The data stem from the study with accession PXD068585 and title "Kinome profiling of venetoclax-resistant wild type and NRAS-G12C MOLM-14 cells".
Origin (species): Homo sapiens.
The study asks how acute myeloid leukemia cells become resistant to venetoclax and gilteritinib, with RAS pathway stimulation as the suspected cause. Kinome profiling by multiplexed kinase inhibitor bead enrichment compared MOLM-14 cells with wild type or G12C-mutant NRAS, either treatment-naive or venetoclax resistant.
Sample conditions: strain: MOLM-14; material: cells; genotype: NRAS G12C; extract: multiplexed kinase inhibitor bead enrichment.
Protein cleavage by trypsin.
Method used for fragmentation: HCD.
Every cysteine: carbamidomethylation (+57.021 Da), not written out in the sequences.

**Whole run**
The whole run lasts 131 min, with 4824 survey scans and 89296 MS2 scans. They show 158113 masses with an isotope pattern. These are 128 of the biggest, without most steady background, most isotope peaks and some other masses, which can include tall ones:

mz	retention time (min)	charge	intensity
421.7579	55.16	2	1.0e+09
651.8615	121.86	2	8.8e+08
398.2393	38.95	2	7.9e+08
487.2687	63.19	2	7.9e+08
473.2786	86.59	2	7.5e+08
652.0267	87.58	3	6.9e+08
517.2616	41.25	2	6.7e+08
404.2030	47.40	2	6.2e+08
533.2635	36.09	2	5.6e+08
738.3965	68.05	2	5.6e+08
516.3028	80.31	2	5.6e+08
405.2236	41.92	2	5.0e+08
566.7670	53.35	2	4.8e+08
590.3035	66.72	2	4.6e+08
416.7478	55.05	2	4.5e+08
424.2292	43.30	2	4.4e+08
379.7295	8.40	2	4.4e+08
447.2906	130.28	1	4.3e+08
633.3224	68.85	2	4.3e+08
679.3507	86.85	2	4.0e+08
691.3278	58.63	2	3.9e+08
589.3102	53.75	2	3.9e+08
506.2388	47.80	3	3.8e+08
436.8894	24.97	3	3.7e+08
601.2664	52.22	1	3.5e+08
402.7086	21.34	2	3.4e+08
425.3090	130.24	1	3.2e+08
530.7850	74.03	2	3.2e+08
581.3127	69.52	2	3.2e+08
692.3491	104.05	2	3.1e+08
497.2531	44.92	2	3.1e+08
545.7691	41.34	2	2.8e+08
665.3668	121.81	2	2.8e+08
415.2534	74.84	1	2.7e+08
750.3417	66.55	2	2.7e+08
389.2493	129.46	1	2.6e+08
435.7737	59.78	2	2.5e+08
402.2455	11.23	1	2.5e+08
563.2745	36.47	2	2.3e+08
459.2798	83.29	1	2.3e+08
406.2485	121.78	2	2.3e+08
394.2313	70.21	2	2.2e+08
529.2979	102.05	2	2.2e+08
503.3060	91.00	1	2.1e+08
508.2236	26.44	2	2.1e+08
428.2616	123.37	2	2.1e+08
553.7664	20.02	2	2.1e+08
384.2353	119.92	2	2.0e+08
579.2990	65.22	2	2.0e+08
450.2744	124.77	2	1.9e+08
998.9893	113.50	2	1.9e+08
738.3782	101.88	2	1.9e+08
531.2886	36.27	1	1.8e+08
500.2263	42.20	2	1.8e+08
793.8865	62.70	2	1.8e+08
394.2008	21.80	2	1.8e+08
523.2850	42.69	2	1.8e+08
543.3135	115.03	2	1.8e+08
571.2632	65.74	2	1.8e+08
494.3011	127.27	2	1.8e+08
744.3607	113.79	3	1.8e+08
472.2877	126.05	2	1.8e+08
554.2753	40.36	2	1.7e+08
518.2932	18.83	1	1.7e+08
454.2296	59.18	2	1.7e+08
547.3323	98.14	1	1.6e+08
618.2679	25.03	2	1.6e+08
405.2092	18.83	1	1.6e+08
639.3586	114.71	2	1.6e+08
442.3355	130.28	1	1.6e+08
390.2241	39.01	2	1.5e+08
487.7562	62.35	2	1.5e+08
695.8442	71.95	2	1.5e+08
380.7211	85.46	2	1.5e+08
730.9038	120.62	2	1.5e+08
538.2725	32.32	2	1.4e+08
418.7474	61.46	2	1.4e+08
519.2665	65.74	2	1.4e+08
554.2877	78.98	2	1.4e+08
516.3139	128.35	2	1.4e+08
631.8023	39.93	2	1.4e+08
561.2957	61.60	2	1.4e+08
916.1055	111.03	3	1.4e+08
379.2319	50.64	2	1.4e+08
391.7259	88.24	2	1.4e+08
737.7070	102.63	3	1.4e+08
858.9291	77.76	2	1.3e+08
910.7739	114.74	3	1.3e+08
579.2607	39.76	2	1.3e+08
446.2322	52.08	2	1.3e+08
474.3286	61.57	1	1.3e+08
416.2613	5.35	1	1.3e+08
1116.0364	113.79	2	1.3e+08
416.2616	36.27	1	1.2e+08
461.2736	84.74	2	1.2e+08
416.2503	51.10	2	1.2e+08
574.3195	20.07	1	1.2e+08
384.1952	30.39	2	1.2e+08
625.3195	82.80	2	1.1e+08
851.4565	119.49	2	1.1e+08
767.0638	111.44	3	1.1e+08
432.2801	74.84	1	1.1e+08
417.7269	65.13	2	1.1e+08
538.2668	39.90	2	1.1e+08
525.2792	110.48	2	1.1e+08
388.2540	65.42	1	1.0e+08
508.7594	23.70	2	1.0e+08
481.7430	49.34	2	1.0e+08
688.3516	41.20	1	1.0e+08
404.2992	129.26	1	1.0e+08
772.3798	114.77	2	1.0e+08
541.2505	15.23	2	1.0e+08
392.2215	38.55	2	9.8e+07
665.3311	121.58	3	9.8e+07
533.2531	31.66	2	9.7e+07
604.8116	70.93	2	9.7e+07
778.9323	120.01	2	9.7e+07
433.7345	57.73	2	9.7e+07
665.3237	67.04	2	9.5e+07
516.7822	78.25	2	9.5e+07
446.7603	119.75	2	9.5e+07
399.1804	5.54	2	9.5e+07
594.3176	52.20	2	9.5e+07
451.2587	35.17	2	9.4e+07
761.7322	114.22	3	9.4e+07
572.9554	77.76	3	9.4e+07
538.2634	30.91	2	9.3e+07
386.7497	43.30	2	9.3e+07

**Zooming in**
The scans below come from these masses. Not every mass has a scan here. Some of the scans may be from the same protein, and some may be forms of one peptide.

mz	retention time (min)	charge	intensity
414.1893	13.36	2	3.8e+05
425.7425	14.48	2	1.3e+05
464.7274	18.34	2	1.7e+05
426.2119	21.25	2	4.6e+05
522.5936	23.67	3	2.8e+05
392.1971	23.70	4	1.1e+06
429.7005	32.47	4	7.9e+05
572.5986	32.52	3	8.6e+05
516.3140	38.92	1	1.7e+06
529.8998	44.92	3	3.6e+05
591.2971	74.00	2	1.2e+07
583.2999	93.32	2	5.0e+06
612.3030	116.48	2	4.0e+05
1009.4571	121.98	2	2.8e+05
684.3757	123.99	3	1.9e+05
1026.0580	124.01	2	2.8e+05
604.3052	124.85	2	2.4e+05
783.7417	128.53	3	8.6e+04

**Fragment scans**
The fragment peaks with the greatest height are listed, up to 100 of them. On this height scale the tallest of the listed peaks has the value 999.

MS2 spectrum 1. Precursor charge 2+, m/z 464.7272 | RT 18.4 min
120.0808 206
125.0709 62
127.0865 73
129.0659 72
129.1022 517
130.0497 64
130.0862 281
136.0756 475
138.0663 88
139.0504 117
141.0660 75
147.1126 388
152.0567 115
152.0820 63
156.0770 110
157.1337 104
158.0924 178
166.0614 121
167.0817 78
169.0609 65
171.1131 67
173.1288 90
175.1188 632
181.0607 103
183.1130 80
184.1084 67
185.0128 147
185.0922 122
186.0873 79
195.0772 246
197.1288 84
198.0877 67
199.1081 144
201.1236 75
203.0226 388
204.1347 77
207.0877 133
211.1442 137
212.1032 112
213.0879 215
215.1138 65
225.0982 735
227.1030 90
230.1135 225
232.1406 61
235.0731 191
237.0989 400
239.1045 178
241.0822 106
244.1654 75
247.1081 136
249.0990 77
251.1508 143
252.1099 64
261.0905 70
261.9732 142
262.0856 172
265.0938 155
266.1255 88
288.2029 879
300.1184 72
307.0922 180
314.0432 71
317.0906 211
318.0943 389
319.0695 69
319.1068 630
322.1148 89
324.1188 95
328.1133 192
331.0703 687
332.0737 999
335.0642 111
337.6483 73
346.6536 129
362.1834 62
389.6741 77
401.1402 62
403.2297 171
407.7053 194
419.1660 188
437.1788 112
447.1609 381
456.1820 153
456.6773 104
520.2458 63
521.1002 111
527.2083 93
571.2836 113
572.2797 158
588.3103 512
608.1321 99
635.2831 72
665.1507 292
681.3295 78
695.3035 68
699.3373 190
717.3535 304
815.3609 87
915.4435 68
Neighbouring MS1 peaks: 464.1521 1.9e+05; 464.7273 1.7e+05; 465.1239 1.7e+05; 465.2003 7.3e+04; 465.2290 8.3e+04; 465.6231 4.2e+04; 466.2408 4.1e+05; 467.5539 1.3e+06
Likeliest peptide: NPEGQDLR
Certainty: 0.99
Fragment annotation: 288.2029 (y2), 175.1188 (y1), 588.3103 (y5), 717.3535 (y6), 195.0772 (b2-17), 407.7053 (y7(2+)), 699.3373 (y6-18), 158.0924 (y1-17), 403.2297 (y3), 571.2836 (y5-17), 212.1032 (b2), 324.1188 (b3-17), 527.2083 (PEGQD internal), 184.1084 (a2)

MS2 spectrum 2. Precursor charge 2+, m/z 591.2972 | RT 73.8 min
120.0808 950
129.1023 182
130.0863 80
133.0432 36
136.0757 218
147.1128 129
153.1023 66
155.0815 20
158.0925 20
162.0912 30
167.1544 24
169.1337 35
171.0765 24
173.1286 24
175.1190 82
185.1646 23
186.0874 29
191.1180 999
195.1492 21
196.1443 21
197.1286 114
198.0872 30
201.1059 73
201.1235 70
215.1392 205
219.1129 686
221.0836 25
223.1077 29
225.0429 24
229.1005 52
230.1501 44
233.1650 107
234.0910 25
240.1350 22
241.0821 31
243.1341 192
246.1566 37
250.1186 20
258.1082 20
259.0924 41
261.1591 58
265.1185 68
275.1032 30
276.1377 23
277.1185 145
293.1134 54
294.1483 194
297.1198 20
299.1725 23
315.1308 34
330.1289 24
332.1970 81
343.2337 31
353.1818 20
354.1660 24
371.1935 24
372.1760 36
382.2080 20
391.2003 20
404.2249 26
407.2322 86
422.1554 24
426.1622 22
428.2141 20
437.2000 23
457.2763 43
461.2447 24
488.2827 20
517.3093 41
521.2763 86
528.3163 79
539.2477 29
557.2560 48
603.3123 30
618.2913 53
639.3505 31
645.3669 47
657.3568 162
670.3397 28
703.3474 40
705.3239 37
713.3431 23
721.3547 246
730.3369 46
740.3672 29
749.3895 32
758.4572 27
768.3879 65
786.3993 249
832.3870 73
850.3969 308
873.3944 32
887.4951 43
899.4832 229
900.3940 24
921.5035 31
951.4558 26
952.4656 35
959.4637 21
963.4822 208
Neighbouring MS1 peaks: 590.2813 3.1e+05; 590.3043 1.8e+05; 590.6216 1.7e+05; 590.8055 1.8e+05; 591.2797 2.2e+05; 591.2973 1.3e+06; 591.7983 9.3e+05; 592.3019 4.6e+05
Likeliest peptide: AFLEEAQVM(+15.99)K
Certainty: 0.99
Fragment annotation: 191.1180 (a2), 120.0808 (immonium F), 219.1129 (b2), 850.3969 (y7), 786.3993 (y7-64), 721.3547 (y6), 899.4832 (y8-64), 963.4822 (y8), 215.1392 (LE-28 internal), 294.1483 (y2), 243.1341 (LE internal), 129.1023 (y1-18), 657.3568 (y6-64), 277.1185 (y2-17), 147.1128 (y1), 233.1650 (FL-28 internal), 521.2763 (y4), 332.1970 (b3), 130.0863 (y1-17), 528.3163 (y5-64), 832.3870 (y7-18), 261.1591 (FL internal), 230.1501 (y2-64), 457.2763 (y4-64), 259.0924 (EE internal), 703.3474 (y6-18), 372.1760 (LEE internal), 241.0821 (EE-18 internal), 330.1289 (EEA internal), 354.1660 (LEE-18 internal), 461.2447 (b4), 276.1377 (y2-18), 299.1725 (AQV internal), 428.2141 (EAQV internal)
Further peaks fit a co-eluting peptide: YEELQITAGR/2 at m/z 590.30, with 175.1190 (y1), 293.1134 (b2), 404.2249 (y4), 422.1554 (b3), 517.3093 (y5), 645.3669 (y6), 758.4572 (y7), 887.4951 (y8)

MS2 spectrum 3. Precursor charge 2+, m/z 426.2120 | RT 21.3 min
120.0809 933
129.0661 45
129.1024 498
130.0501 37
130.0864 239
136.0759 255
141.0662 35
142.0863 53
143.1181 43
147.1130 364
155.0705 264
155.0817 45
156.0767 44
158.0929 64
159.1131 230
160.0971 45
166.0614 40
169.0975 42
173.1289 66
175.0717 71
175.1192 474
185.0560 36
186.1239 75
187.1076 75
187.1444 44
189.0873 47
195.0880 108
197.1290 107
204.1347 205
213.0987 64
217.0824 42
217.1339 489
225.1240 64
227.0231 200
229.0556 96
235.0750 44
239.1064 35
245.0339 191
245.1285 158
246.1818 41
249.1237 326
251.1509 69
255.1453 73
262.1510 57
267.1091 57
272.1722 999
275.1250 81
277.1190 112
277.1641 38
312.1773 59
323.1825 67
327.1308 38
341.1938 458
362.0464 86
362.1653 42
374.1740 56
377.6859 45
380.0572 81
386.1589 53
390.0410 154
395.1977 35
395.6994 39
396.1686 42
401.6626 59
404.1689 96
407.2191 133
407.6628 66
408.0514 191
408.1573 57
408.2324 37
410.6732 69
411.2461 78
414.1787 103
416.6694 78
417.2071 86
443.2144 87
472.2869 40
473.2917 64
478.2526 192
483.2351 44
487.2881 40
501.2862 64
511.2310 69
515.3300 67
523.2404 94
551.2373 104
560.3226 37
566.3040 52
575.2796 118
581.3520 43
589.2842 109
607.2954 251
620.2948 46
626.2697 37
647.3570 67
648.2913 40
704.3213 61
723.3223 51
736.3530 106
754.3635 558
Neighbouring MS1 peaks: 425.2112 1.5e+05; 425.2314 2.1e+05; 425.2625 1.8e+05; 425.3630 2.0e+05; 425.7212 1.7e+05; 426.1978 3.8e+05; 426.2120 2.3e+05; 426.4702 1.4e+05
Likeliest peptide: PFEHHGK
Certainty: 0.99
Fragment annotation: 120.0809 (immonium F), 754.3635 (y6), 129.1024 (y1-18), 217.1339 (a2), 341.1938 (y3), 147.1130 (y1), 607.2954 (y5), 130.0864 (y1-17), 204.1347 (y2), 478.2526 (y4), 245.1285 (b2), 589.2842 (y5-18), 736.3530 (y6-18), 551.2373 (FEHH internal), 414.1787 (FEH internal), 404.1689 (EHH internal), 417.2071 (parent-18(2+)), 186.1239 (y2-18), 187.1076 (y2-17), 511.2310 (b4), 323.1825 (y3-18), 374.1740 (b3), 386.1589 (EHH-18 internal), 620.2948 (a5), 377.6859 (y6(2+)), 483.2351 (a4), 396.1686 (FEH-18 internal), 648.2913 (b5)

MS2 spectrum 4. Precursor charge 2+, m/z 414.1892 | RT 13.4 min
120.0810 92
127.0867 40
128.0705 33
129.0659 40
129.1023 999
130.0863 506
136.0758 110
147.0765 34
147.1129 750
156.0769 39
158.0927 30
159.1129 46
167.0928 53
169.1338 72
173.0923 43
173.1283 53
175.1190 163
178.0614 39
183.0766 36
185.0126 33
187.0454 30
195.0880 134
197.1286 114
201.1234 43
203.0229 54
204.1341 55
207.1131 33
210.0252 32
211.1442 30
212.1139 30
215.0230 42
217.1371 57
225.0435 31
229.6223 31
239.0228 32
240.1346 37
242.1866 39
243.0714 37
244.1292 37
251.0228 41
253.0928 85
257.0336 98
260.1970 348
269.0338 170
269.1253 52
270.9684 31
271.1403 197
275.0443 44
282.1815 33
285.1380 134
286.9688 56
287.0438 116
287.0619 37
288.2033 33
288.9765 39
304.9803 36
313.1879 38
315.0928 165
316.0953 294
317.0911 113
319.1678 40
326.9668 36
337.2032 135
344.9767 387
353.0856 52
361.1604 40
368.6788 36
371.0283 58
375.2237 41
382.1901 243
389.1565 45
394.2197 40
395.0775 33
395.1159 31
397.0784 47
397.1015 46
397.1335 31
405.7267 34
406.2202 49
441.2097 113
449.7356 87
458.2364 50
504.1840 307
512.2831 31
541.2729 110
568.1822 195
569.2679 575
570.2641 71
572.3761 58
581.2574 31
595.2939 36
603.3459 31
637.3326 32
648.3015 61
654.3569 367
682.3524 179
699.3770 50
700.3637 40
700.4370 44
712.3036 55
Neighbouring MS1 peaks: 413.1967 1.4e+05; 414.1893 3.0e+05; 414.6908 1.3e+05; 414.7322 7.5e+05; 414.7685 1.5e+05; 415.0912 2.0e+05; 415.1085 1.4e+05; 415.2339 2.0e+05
Likeliest peptide: (-17.03)-QGM(+15.99)HDLK
Certainty: 0.98
Fragment annotation: 129.1023 (y1-18), 147.1129 (y1), 130.0863 (y1-17), 260.1970 (y2), 504.1840 (b5-64), 316.0953 (b3), 382.1901 (parent-64(2+)), 568.1822 (b5), 389.1565 (b4-64), 375.2237 (y3), 242.1866 (y2-18), 512.2831 (y4)

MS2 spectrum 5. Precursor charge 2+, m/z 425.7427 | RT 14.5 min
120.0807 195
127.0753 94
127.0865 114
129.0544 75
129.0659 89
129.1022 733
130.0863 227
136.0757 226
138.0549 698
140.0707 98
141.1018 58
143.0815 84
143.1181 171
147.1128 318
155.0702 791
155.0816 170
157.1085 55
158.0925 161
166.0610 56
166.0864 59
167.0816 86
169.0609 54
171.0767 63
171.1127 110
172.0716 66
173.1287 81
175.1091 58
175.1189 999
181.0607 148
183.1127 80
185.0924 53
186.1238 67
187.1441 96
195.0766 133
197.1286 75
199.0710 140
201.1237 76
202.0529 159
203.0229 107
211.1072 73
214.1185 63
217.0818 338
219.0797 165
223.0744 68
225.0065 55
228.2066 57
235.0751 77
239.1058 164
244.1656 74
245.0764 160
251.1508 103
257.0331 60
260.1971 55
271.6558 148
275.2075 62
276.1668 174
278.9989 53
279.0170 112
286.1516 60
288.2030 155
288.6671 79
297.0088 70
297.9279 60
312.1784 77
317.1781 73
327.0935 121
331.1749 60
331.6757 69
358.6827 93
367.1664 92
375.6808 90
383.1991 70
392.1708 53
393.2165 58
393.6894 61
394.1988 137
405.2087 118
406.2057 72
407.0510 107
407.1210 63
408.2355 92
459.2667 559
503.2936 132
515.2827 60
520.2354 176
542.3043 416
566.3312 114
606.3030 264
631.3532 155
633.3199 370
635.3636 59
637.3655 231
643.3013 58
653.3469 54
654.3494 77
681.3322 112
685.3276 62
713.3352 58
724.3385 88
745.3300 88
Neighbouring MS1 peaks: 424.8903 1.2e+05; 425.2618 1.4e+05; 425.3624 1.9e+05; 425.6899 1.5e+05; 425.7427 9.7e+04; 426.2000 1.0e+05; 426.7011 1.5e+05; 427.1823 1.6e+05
Likeliest peptide: no confident match

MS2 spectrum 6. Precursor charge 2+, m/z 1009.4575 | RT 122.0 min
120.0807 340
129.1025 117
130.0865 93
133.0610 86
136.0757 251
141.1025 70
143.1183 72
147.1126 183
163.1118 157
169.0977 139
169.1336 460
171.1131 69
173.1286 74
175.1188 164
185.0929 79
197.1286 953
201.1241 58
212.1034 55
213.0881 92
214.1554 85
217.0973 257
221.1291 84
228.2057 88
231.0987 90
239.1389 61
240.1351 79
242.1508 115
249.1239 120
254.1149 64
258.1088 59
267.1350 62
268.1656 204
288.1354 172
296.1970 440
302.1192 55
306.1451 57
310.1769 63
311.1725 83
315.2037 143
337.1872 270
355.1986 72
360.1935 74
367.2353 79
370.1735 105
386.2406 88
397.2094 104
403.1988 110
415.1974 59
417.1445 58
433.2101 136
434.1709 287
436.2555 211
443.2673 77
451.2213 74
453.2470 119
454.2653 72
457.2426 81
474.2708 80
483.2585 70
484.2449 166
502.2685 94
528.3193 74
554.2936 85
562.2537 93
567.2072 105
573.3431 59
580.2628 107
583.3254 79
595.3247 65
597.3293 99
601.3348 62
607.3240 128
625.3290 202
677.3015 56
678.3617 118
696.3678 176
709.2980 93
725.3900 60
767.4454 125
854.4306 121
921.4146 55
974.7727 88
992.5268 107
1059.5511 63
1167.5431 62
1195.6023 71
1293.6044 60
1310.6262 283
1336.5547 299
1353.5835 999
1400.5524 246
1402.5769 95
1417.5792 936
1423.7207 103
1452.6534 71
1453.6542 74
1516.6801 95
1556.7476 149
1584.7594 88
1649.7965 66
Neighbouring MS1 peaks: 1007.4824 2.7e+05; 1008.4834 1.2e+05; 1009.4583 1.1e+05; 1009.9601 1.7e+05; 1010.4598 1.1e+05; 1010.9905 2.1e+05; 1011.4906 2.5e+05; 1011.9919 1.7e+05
Likeliest peptide: none found

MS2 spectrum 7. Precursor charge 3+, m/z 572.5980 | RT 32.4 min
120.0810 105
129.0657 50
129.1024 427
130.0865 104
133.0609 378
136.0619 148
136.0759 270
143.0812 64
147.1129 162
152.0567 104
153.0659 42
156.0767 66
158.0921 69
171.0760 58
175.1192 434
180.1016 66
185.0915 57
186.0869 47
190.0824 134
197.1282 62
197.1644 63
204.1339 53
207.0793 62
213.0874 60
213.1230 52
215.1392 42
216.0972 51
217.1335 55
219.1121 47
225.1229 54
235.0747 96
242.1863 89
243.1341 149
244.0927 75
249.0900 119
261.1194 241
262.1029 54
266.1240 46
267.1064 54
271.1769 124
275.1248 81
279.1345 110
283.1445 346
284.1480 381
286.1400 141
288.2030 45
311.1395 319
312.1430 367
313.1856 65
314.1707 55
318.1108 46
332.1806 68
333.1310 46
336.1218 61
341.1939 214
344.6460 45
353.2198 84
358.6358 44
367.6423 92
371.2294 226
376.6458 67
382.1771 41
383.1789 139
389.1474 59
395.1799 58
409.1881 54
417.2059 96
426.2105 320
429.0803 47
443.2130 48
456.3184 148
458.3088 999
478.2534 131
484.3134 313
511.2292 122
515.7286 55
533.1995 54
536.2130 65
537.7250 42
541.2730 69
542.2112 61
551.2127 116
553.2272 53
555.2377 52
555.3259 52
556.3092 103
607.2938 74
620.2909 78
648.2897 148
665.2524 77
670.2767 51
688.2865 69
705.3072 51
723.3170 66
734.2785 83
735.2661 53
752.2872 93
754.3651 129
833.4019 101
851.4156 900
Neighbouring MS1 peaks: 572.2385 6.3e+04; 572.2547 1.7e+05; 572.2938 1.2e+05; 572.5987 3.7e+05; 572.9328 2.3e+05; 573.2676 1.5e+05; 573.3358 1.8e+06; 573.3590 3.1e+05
Against scan 3, the neutral mass is about 864.36 Da heavier. The peaks in common include that scan's y1, y2, y3, y4, y5 and y6.
Likeliest peptide: M(+15.99)STSQNSIPFEHHGK
Certainty: 0.99
Fragment annotation: 851.4156 (y7), 129.1024 (y1-18), 426.2105 (y7(2+)), 341.1939 (y3), 147.1129 (y1), 648.2897 (PFEHH internal), 478.2534 (y4), 754.3651 (y6), 511.2292 (PFEH internal), 551.2127 (b5), 120.0810 (immonium F), 130.0865 (y1-17), 833.4019 (y7-18), 417.2059 (y7-18(2+)), 235.0747 (b2), 752.2872 (b7), 734.2785 (b7-18), 665.2524 (b6), 607.2938 (y5), 688.2865 (b7-64), 207.0793 (a2), 336.1218 (b3), 171.0760 (b2-64), 533.1995 (b5-18), 204.1339 (y2), 735.2661 (b7-17), 705.3072 (PFEHHG internal), 318.1108 (b3-18)

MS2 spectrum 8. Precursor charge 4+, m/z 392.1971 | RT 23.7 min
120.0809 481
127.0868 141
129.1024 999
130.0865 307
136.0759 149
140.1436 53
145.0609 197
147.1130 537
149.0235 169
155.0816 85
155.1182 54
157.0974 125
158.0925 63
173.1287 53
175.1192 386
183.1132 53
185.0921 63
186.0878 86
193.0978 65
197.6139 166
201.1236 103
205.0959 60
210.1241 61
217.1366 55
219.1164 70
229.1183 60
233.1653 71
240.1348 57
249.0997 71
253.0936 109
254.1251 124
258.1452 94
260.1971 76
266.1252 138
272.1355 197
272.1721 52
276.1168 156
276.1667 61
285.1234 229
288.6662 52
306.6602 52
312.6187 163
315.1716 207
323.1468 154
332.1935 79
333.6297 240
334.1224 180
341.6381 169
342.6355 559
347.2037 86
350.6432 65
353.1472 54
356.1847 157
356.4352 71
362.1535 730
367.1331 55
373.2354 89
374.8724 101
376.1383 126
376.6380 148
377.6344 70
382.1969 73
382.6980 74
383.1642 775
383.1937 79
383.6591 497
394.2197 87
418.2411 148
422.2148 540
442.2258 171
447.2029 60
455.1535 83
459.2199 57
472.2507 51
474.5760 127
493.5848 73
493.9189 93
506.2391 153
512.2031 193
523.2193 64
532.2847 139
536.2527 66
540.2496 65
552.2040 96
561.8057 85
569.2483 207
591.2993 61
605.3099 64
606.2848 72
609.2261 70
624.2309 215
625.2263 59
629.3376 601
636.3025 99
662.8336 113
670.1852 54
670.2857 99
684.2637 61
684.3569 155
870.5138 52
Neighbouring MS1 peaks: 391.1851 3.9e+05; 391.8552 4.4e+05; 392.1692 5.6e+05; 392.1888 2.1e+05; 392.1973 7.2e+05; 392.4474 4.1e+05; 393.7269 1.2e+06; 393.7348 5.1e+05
Likeliest peptide: SGPSDHDLKPNAATR
Certainty: 0.99
Fragment annotation: 629.3376 (y6), 175.1192 (y1), 315.1716 (y6(2+)), 145.0609 (b2), 442.2258 (y12(3+)), 356.1847 (y13(4+)), 418.2411 (y4), 532.2847 (y5), 474.5760 (y13(3+)), 662.8336 (y12(2+)), 374.8724 (y10(3+)), 493.9189 (y14(3+)+i), 347.2037 (y3), 561.8057 (y10(2+)), 493.5848 (y14(3+)), 356.4352 (y13(4+)+i), 158.0925 (y1-17), 276.1667 (y2), 870.5138 (y8), 306.6602 (y6-17(2+))

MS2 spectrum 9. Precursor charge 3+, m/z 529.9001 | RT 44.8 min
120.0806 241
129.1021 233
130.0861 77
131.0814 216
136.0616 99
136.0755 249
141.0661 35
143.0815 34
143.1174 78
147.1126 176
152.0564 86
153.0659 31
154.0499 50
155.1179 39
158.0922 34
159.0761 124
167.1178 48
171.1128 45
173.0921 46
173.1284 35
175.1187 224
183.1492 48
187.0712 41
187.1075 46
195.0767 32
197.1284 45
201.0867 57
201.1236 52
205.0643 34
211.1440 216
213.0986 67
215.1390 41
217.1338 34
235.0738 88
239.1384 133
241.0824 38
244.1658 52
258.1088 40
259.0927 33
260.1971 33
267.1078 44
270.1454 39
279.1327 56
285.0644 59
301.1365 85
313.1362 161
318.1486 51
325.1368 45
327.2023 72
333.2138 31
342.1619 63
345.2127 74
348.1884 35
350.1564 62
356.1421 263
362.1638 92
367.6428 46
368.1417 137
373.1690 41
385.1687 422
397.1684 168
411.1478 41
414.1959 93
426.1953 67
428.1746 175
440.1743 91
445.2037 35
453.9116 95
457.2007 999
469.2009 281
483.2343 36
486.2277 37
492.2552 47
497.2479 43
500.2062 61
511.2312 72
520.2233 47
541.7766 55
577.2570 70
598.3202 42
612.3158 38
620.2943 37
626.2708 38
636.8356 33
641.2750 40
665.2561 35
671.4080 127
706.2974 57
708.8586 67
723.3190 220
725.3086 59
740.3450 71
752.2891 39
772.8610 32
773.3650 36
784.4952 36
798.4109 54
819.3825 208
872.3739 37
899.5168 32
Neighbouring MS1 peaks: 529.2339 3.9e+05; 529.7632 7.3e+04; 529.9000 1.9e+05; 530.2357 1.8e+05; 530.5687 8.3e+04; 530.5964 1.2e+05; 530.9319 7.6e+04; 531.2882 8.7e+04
Against scan 7, this peptide measures about 128.09 Da lighter. The peaks in common include that scan's b2, b6 and b7. Moved by the same mass, divided by the ion's charge: scan 7's y3 to 213.0986 (y2 here), y4 to 350.1564 (y3 here), y6 to 626.2708 (y5 here), y7 to 723.3190 (y6 here), y7(2+) to 362.1638 (y6(2+) here).
Likeliest peptide: M(+15.99)STSQNSIPFEHHG
Certainty: 0.75
Fragment annotation: 120.0806 (immonium F), 723.3190 (y6), 362.1638 (y6(2+)), 235.0738 (b2), 213.0986 (y2), 350.1564 (y3), 752.2891 (b7), 626.2708 (y5), 665.2561 (b6)

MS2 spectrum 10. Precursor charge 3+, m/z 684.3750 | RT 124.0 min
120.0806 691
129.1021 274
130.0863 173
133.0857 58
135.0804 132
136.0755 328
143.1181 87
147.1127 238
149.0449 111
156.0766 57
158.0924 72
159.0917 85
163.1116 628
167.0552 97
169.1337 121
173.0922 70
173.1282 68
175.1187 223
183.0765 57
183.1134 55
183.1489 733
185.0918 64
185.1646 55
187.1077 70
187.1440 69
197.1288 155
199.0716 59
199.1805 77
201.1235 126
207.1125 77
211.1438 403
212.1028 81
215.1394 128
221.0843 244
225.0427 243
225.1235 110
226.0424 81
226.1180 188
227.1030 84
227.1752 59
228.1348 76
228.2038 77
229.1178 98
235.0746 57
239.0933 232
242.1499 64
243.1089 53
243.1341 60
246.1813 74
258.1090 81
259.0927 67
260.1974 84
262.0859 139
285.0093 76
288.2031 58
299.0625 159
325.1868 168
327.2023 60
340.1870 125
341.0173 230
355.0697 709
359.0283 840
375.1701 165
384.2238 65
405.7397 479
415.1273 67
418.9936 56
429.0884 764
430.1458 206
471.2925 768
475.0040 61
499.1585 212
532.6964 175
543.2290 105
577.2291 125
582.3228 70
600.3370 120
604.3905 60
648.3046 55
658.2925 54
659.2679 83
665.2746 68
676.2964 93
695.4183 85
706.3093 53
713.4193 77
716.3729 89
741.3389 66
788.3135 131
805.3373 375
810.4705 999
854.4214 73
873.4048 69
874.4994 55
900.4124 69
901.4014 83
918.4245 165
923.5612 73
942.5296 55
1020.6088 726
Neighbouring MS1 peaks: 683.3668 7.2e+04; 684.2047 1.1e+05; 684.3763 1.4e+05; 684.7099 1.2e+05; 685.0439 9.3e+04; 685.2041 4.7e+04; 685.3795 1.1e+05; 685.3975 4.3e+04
Likeliest peptide: M(+15.99)NLSDVELIPLPLEPQVK
Certainty: 0.99
Fragment annotation: 810.4705 (y7), 471.2925 (y4), 1020.6088 (y9), 405.7397 (y7(2+)), 805.3373 (b7), 129.1021 (y1-18), 147.1127 (y1), 130.0863 (y1-17), 325.1868 (PQV internal), 918.4245 (b8), 375.1701 (b3), 262.0859 (b2), 788.3135 (b7-17), 577.2291 (b5), 340.1870 (PLE internal), 600.3370 (y5), 676.2964 (b6), 659.2679 (b6-17), 901.4014 (b8-17), 713.4193 (y6), 246.1813 (y2), 923.5612 (y8), 854.4214 (b8-64), 582.3228 (y5-18), 900.4124 (b8-18), 741.3389 (b7-64), 648.3046 (a6), 658.2925 (b6-18)

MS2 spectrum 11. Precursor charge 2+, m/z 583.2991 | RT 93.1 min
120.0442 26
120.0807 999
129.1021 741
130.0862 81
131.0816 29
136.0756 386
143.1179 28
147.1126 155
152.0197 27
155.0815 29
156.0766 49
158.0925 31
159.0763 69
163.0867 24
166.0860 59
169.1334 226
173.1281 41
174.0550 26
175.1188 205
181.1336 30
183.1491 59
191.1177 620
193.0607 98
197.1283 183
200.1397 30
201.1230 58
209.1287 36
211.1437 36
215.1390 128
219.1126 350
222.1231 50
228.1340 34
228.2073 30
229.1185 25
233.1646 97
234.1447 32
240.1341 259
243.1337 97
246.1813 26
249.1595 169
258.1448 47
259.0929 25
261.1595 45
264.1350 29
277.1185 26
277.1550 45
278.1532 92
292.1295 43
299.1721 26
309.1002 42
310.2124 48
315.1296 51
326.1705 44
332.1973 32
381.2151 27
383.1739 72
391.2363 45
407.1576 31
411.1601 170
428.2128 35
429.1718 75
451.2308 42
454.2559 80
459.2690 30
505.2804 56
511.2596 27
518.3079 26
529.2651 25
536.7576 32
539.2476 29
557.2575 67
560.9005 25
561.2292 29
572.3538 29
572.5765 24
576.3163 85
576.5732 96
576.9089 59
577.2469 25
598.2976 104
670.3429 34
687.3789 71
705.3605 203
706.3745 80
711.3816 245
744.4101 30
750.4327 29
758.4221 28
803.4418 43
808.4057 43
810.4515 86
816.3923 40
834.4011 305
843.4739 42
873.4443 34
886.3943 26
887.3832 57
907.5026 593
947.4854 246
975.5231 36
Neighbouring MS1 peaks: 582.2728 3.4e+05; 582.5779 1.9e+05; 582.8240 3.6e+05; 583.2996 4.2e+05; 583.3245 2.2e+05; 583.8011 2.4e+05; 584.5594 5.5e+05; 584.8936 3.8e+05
Against scan 2, the neutral mass is about 16.00 Da lighter. Recurring here: scan 2's b2, b3 and y1. Moved by the same mass: scan 2's y2 to 278.1532, y4 to 505.2804, y6 to 705.3605, y7 to 834.4011, y8 to 947.4854.
Likeliest peptide: AFLEEAQVMK
Certainty: 0.99
Fragment annotation: 120.0807 (immonium F), 129.1021 (y1-18), 191.1177 (a2), 219.1126 (b2), 834.4011 (y7), 947.4854 (y8), 705.3605 (y6), 147.1126 (y1), 278.1532 (y2), 576.3163 (y5), 130.0862 (y1-17), 505.2804 (y4), 816.3923 (y7-18), 428.2128 (EAQV internal), 332.1973 (b3), 299.1721 (AQV internal)

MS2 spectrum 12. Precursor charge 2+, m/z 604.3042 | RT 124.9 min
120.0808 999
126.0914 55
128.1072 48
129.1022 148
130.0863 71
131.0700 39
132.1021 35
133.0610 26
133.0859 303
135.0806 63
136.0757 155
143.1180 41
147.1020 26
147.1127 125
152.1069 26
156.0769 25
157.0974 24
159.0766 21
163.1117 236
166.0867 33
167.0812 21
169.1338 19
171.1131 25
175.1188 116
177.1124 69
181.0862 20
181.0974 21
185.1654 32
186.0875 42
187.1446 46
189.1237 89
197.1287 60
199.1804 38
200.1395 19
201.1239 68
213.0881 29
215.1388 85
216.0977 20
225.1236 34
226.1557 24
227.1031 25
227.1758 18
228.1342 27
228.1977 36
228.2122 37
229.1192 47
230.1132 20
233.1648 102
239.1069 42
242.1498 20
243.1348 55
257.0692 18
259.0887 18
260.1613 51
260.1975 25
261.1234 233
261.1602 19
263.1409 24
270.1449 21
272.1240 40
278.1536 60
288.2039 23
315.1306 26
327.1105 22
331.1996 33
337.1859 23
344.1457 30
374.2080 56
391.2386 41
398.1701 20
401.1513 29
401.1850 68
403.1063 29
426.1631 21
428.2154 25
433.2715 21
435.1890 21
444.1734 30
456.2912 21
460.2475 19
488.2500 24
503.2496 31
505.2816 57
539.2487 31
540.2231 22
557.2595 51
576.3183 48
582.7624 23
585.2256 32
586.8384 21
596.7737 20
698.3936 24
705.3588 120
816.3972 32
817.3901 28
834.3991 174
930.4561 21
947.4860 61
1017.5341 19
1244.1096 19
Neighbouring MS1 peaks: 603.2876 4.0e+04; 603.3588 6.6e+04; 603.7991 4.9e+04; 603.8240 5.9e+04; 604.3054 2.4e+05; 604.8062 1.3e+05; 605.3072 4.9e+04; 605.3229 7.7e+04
Against scan 11, the neutral mass is about 42.01 Da heavier. The peaks in common include that scan's y1, y2, y4, y5, y6, y7 and y8. Shifted by that mass: that scan's b2 to 261.1234, b3 to 374.2080.
Likeliest peptide: (+42.01)-AFLEEAQVMK
Certainty: 0.85
Fragment annotation: 120.0808 (immonium F), 261.1234 (b2), 834.3991 (y7), 129.1022 (y1-18), 147.1127 (y1), 705.3588 (y6), 130.0863 (y1-17), 947.4860 (y8), 278.1536 (y2), 505.2816 (y4), 374.2080 (b3), 576.3183 (y5), 816.3972 (y7-18), 503.2496 (b4), 428.2154 (EAQV internal), 488.2500 (y4-17), 930.4561 (b8)

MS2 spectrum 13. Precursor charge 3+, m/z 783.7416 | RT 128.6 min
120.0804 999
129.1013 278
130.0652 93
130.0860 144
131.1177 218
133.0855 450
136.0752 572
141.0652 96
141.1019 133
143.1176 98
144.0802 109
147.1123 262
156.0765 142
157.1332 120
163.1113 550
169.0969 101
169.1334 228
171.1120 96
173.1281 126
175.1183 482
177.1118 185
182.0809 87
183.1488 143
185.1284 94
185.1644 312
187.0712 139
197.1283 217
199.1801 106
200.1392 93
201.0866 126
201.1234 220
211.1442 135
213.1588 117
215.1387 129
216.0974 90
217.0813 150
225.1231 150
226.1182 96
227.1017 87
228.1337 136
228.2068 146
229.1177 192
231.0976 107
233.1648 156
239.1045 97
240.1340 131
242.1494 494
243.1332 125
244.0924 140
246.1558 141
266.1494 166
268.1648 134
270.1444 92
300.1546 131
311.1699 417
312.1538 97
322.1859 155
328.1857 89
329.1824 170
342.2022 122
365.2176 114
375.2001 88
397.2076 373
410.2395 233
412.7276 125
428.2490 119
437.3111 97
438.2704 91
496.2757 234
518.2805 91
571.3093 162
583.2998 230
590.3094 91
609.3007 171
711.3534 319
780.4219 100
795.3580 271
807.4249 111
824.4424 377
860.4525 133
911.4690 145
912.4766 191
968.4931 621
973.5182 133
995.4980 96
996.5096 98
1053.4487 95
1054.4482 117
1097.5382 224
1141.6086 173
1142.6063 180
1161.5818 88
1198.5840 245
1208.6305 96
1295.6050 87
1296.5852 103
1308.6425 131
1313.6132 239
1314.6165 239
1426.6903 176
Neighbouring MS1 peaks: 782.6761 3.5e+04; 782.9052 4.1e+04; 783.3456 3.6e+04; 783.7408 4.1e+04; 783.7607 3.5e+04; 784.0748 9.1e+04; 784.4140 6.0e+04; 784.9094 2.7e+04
Likeliest peptide: IQSVPVAEVLDTEGSIQNFFR
Certainty: 0.99
Fragment annotation: 120.0804 (immonium F), 968.4931 (y8), 242.1494 (b2), 175.1183 (y1), 311.1699 (b3-18), 824.4424 (b8), 397.2076 (PVAE internal), 711.3534 (y5), 1198.5840 (y10), 1314.6165 (y11+i), 1313.6132 (y11), 496.2757 (PVAEV internal), 410.2395 (b4-18), 583.2998 (y4), 1097.5382 (y9), 1426.6903 (y12), 329.1824 (b3), 322.1859 (y2), 225.1231 (b2-17), 911.4690 (y7), 268.1648 (PVA internal), 300.1546 (VAE internal), 412.7276 (y6(2+)), 342.2022 (EVL internal), 428.2490 (b4), 807.4249 (b8-17), 1296.5852 (y11-17), 312.1538 (b3-17), 328.1857 (VLD internal), 1295.6050 (y11-18)

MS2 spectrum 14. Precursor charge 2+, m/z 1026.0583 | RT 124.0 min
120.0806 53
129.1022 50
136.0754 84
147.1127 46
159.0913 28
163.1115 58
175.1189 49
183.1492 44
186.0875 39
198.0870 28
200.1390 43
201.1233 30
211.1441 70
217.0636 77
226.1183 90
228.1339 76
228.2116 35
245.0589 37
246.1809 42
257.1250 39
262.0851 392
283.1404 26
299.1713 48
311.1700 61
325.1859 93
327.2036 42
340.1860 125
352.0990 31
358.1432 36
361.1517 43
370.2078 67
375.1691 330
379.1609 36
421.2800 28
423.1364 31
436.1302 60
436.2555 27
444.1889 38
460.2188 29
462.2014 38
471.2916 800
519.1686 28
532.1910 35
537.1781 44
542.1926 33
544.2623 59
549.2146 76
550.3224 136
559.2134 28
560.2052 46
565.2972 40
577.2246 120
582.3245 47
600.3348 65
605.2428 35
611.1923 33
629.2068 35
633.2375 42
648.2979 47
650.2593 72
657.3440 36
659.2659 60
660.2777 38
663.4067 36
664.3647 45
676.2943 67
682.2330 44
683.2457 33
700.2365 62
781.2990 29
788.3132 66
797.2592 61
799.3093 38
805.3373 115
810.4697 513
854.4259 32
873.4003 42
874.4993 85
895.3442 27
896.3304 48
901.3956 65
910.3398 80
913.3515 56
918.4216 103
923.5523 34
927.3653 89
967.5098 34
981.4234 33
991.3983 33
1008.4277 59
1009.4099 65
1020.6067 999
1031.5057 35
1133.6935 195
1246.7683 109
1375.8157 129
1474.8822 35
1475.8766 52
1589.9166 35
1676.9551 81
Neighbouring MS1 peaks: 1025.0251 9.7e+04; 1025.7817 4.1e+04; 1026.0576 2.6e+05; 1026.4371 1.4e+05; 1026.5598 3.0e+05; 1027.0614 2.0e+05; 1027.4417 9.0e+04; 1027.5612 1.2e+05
Same neutral mass as scan 10, at another charge and at about the same time. Recurring here: that scan's b8, y1, y2, y4, y5, y7, y8 and y9.
Likeliest peptide: M(+15.99)NLSDVELIPLPLEPQVK
Certainty: 0.99
Fragment annotation: 1020.6067 (y9), 471.2916 (y4), 810.4697 (y7), 262.0851 (b2), 375.1691 (b3), 1133.6935 (y10), 550.3224 (PLPLE internal), 1375.8157 (y12), 340.1860 (PLE internal), 577.2246 (b5), 805.3373 (b7), 1246.7683 (y11), 918.4216 (b8), 325.1859 (PQV internal), 226.1183 (PQ internal), 1676.9551 (y15), 228.1339 (NL internal), 211.1441 (IP internal), 676.2943 (b6), 788.3132 (b7-17), 600.3348 (y5), 901.3956 (b8-17), 311.1700 (b3-64), 659.2659 (b6-17), 1475.8766 (y13+i), 129.1022 (y1-18), 582.3245 (y5-18), 648.2979 (a6), 560.2052 (b5-17), 147.1127 (y1), 664.3647 (PLEPQV internal), 183.1492 (IP-28 internal), 200.1390 (NL-28 internal), 246.1809 (y2), 565.2972 (PLEPQ internal), 444.1889 (b4-18), 462.2014 (b4), 245.0589 (b2-17), 358.1432 (b3-17), 1031.5057 (b9), 1589.9166 (y14), 1474.8822 (y13), 967.5098 (b9-64), 923.5523 (y8), 854.4259 (b8-64), 201.1233 (LS internal), 198.0870 (b2-64), 559.2134 (b5-18), 421.2800 (IPLP internal)

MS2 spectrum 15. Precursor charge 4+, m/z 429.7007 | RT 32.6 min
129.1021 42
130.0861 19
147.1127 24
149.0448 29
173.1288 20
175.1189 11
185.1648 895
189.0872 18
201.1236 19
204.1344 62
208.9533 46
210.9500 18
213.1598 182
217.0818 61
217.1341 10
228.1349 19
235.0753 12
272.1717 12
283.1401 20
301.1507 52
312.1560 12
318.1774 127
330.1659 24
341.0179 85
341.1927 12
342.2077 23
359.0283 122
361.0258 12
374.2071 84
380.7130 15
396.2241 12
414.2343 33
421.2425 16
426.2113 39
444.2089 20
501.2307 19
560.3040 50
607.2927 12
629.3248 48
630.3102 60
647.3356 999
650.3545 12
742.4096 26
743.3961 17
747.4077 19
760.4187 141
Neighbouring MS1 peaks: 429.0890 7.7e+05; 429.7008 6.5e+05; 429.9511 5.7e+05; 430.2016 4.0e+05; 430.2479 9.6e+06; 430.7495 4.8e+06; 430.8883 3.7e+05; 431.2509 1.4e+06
The same neutral mass as scan 7, in a different charge state and at about the same time. Shared peaks include that scan's b2, y1, y2, y3, y5 and y7(2+).
Likeliest peptide: M(+15.99)STSQNSIPFEHHGK
Certainty: 0.90
Fragment annotation: 204.1344 (y2), 129.1021 (y1-18), 426.2113 (y7(2+)), 147.1127 (y1), 130.0861 (y1-17), 235.0753 (b2), 607.2927 (y5), 341.1927 (y3)

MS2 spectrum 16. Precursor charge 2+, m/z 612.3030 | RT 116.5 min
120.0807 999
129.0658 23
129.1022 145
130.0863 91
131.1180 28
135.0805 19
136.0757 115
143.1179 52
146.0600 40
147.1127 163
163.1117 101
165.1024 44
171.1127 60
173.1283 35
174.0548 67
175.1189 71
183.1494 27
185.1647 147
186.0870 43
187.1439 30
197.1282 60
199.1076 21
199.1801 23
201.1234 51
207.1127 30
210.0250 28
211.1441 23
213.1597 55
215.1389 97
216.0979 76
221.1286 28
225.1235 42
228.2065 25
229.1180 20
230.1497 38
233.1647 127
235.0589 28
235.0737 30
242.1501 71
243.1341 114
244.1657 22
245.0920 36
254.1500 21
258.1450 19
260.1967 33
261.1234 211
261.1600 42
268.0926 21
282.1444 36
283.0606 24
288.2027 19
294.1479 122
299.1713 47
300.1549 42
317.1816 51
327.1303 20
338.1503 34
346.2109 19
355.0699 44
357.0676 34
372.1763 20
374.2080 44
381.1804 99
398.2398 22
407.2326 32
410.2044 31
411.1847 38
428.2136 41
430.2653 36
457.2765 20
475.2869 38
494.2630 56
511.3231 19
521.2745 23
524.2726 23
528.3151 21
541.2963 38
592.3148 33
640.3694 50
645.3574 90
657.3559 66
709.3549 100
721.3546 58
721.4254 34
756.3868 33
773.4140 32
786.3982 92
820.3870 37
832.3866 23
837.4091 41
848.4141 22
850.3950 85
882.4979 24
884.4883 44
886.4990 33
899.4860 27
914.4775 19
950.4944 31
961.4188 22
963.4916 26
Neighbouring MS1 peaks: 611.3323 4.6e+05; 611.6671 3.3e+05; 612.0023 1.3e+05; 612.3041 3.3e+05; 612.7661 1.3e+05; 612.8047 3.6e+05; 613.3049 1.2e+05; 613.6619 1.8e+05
Compared with scan 12, this peptide measures about 16.00 Da heavier. Shared peaks include that scan's b2, b3 and y1. Moved by the same mass: scan 12's y2 to 294.1479, y4 to 521.2745, y5 to 592.3148, y6 to 721.3546, y7 to 850.3950.
Likeliest peptide: (+42.01)-AFLEEAQVM(+15.99)K
Certainty: 0.85
Fragment annotation: 120.0807 (immonium F), 261.1234 (b2), 147.1127 (y1), 129.1022 (y1-18), 294.1479 (y2), 786.3982 (y7-64), 130.0863 (y1-17), 850.3950 (y7), 657.3559 (y6-64), 721.3546 (y6), 299.1713 (AQV internal), 374.2080 (b3), 428.2136 (EAQV internal), 230.1497 (y2-64), 592.3148 (y5), 899.4860 (y8-64), 521.2745 (y4), 832.3866 (y7-18), 528.3151 (y5-64), 457.2765 (y4-64), 372.1763 (LEE internal), 346.2109 (a3)

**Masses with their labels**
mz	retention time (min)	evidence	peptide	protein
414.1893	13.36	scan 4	(-17.03)-QGM(+15.99)HDLK	PIK3C3
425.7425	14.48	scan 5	unlabelled	-
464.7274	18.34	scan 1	NPEGQDLR	FGR
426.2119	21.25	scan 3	PFEHHGK	CSNK1D
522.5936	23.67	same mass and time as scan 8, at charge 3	SGPSDHDLKPNAATR	PIK3C3
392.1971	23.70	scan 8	SGPSDHDLKPNAATR	PIK3C3
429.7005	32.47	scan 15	M(+15.99)STSQNSIPFEHHGK	CSNK1D
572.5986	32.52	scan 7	M(+15.99)STSQNSIPFEHHGK	CSNK1D
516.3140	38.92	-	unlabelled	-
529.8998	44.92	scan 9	M(+15.99)STSQNSIPFEHHG (uncertain)	CSNK1D, if the peptide is right
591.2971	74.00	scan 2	AFLEEAQVM(+15.99)K	FGR
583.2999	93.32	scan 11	AFLEEAQVMK	FGR
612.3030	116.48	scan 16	(+42.01)-AFLEEAQVM(+15.99)K	FGR
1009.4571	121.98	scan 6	unlabelled	-
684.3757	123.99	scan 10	M(+15.99)NLSDVELIPLPLEPQVK	PIK3C3
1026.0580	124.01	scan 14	M(+15.99)NLSDVELIPLPLEPQVK	PIK3C3
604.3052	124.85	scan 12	(+42.01)-AFLEEAQVMK	FGR
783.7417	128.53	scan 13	IQSVPVAEVLDTEGSIQNFFR	PIK3C3

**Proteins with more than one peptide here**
- Scans 1, 2, 11, 12 and 16: 2 peptides of Tyrosine-protein kinase Fgr (FGR, P09769). These scans cover residues 302-311 and 348-355 of its 529 residues.
- Scans 3, 7 and 15: 2 peptides of Isoform 2 of Casein kinase I isoform delta (CSNK1D, P48730-2). These scans cover residues 395-409 of its 409 residues. Scan 9 may belong here too.
- Scans 4, 8, 10, 13 and 14: 4 peptides of Phosphatidylinositol 3-kinase catalytic subunit type 3 (PIK3C3, Q8NEB9). These scans cover residues 138-144, 279-293, 583-600 and 685-705 of its 887 residues.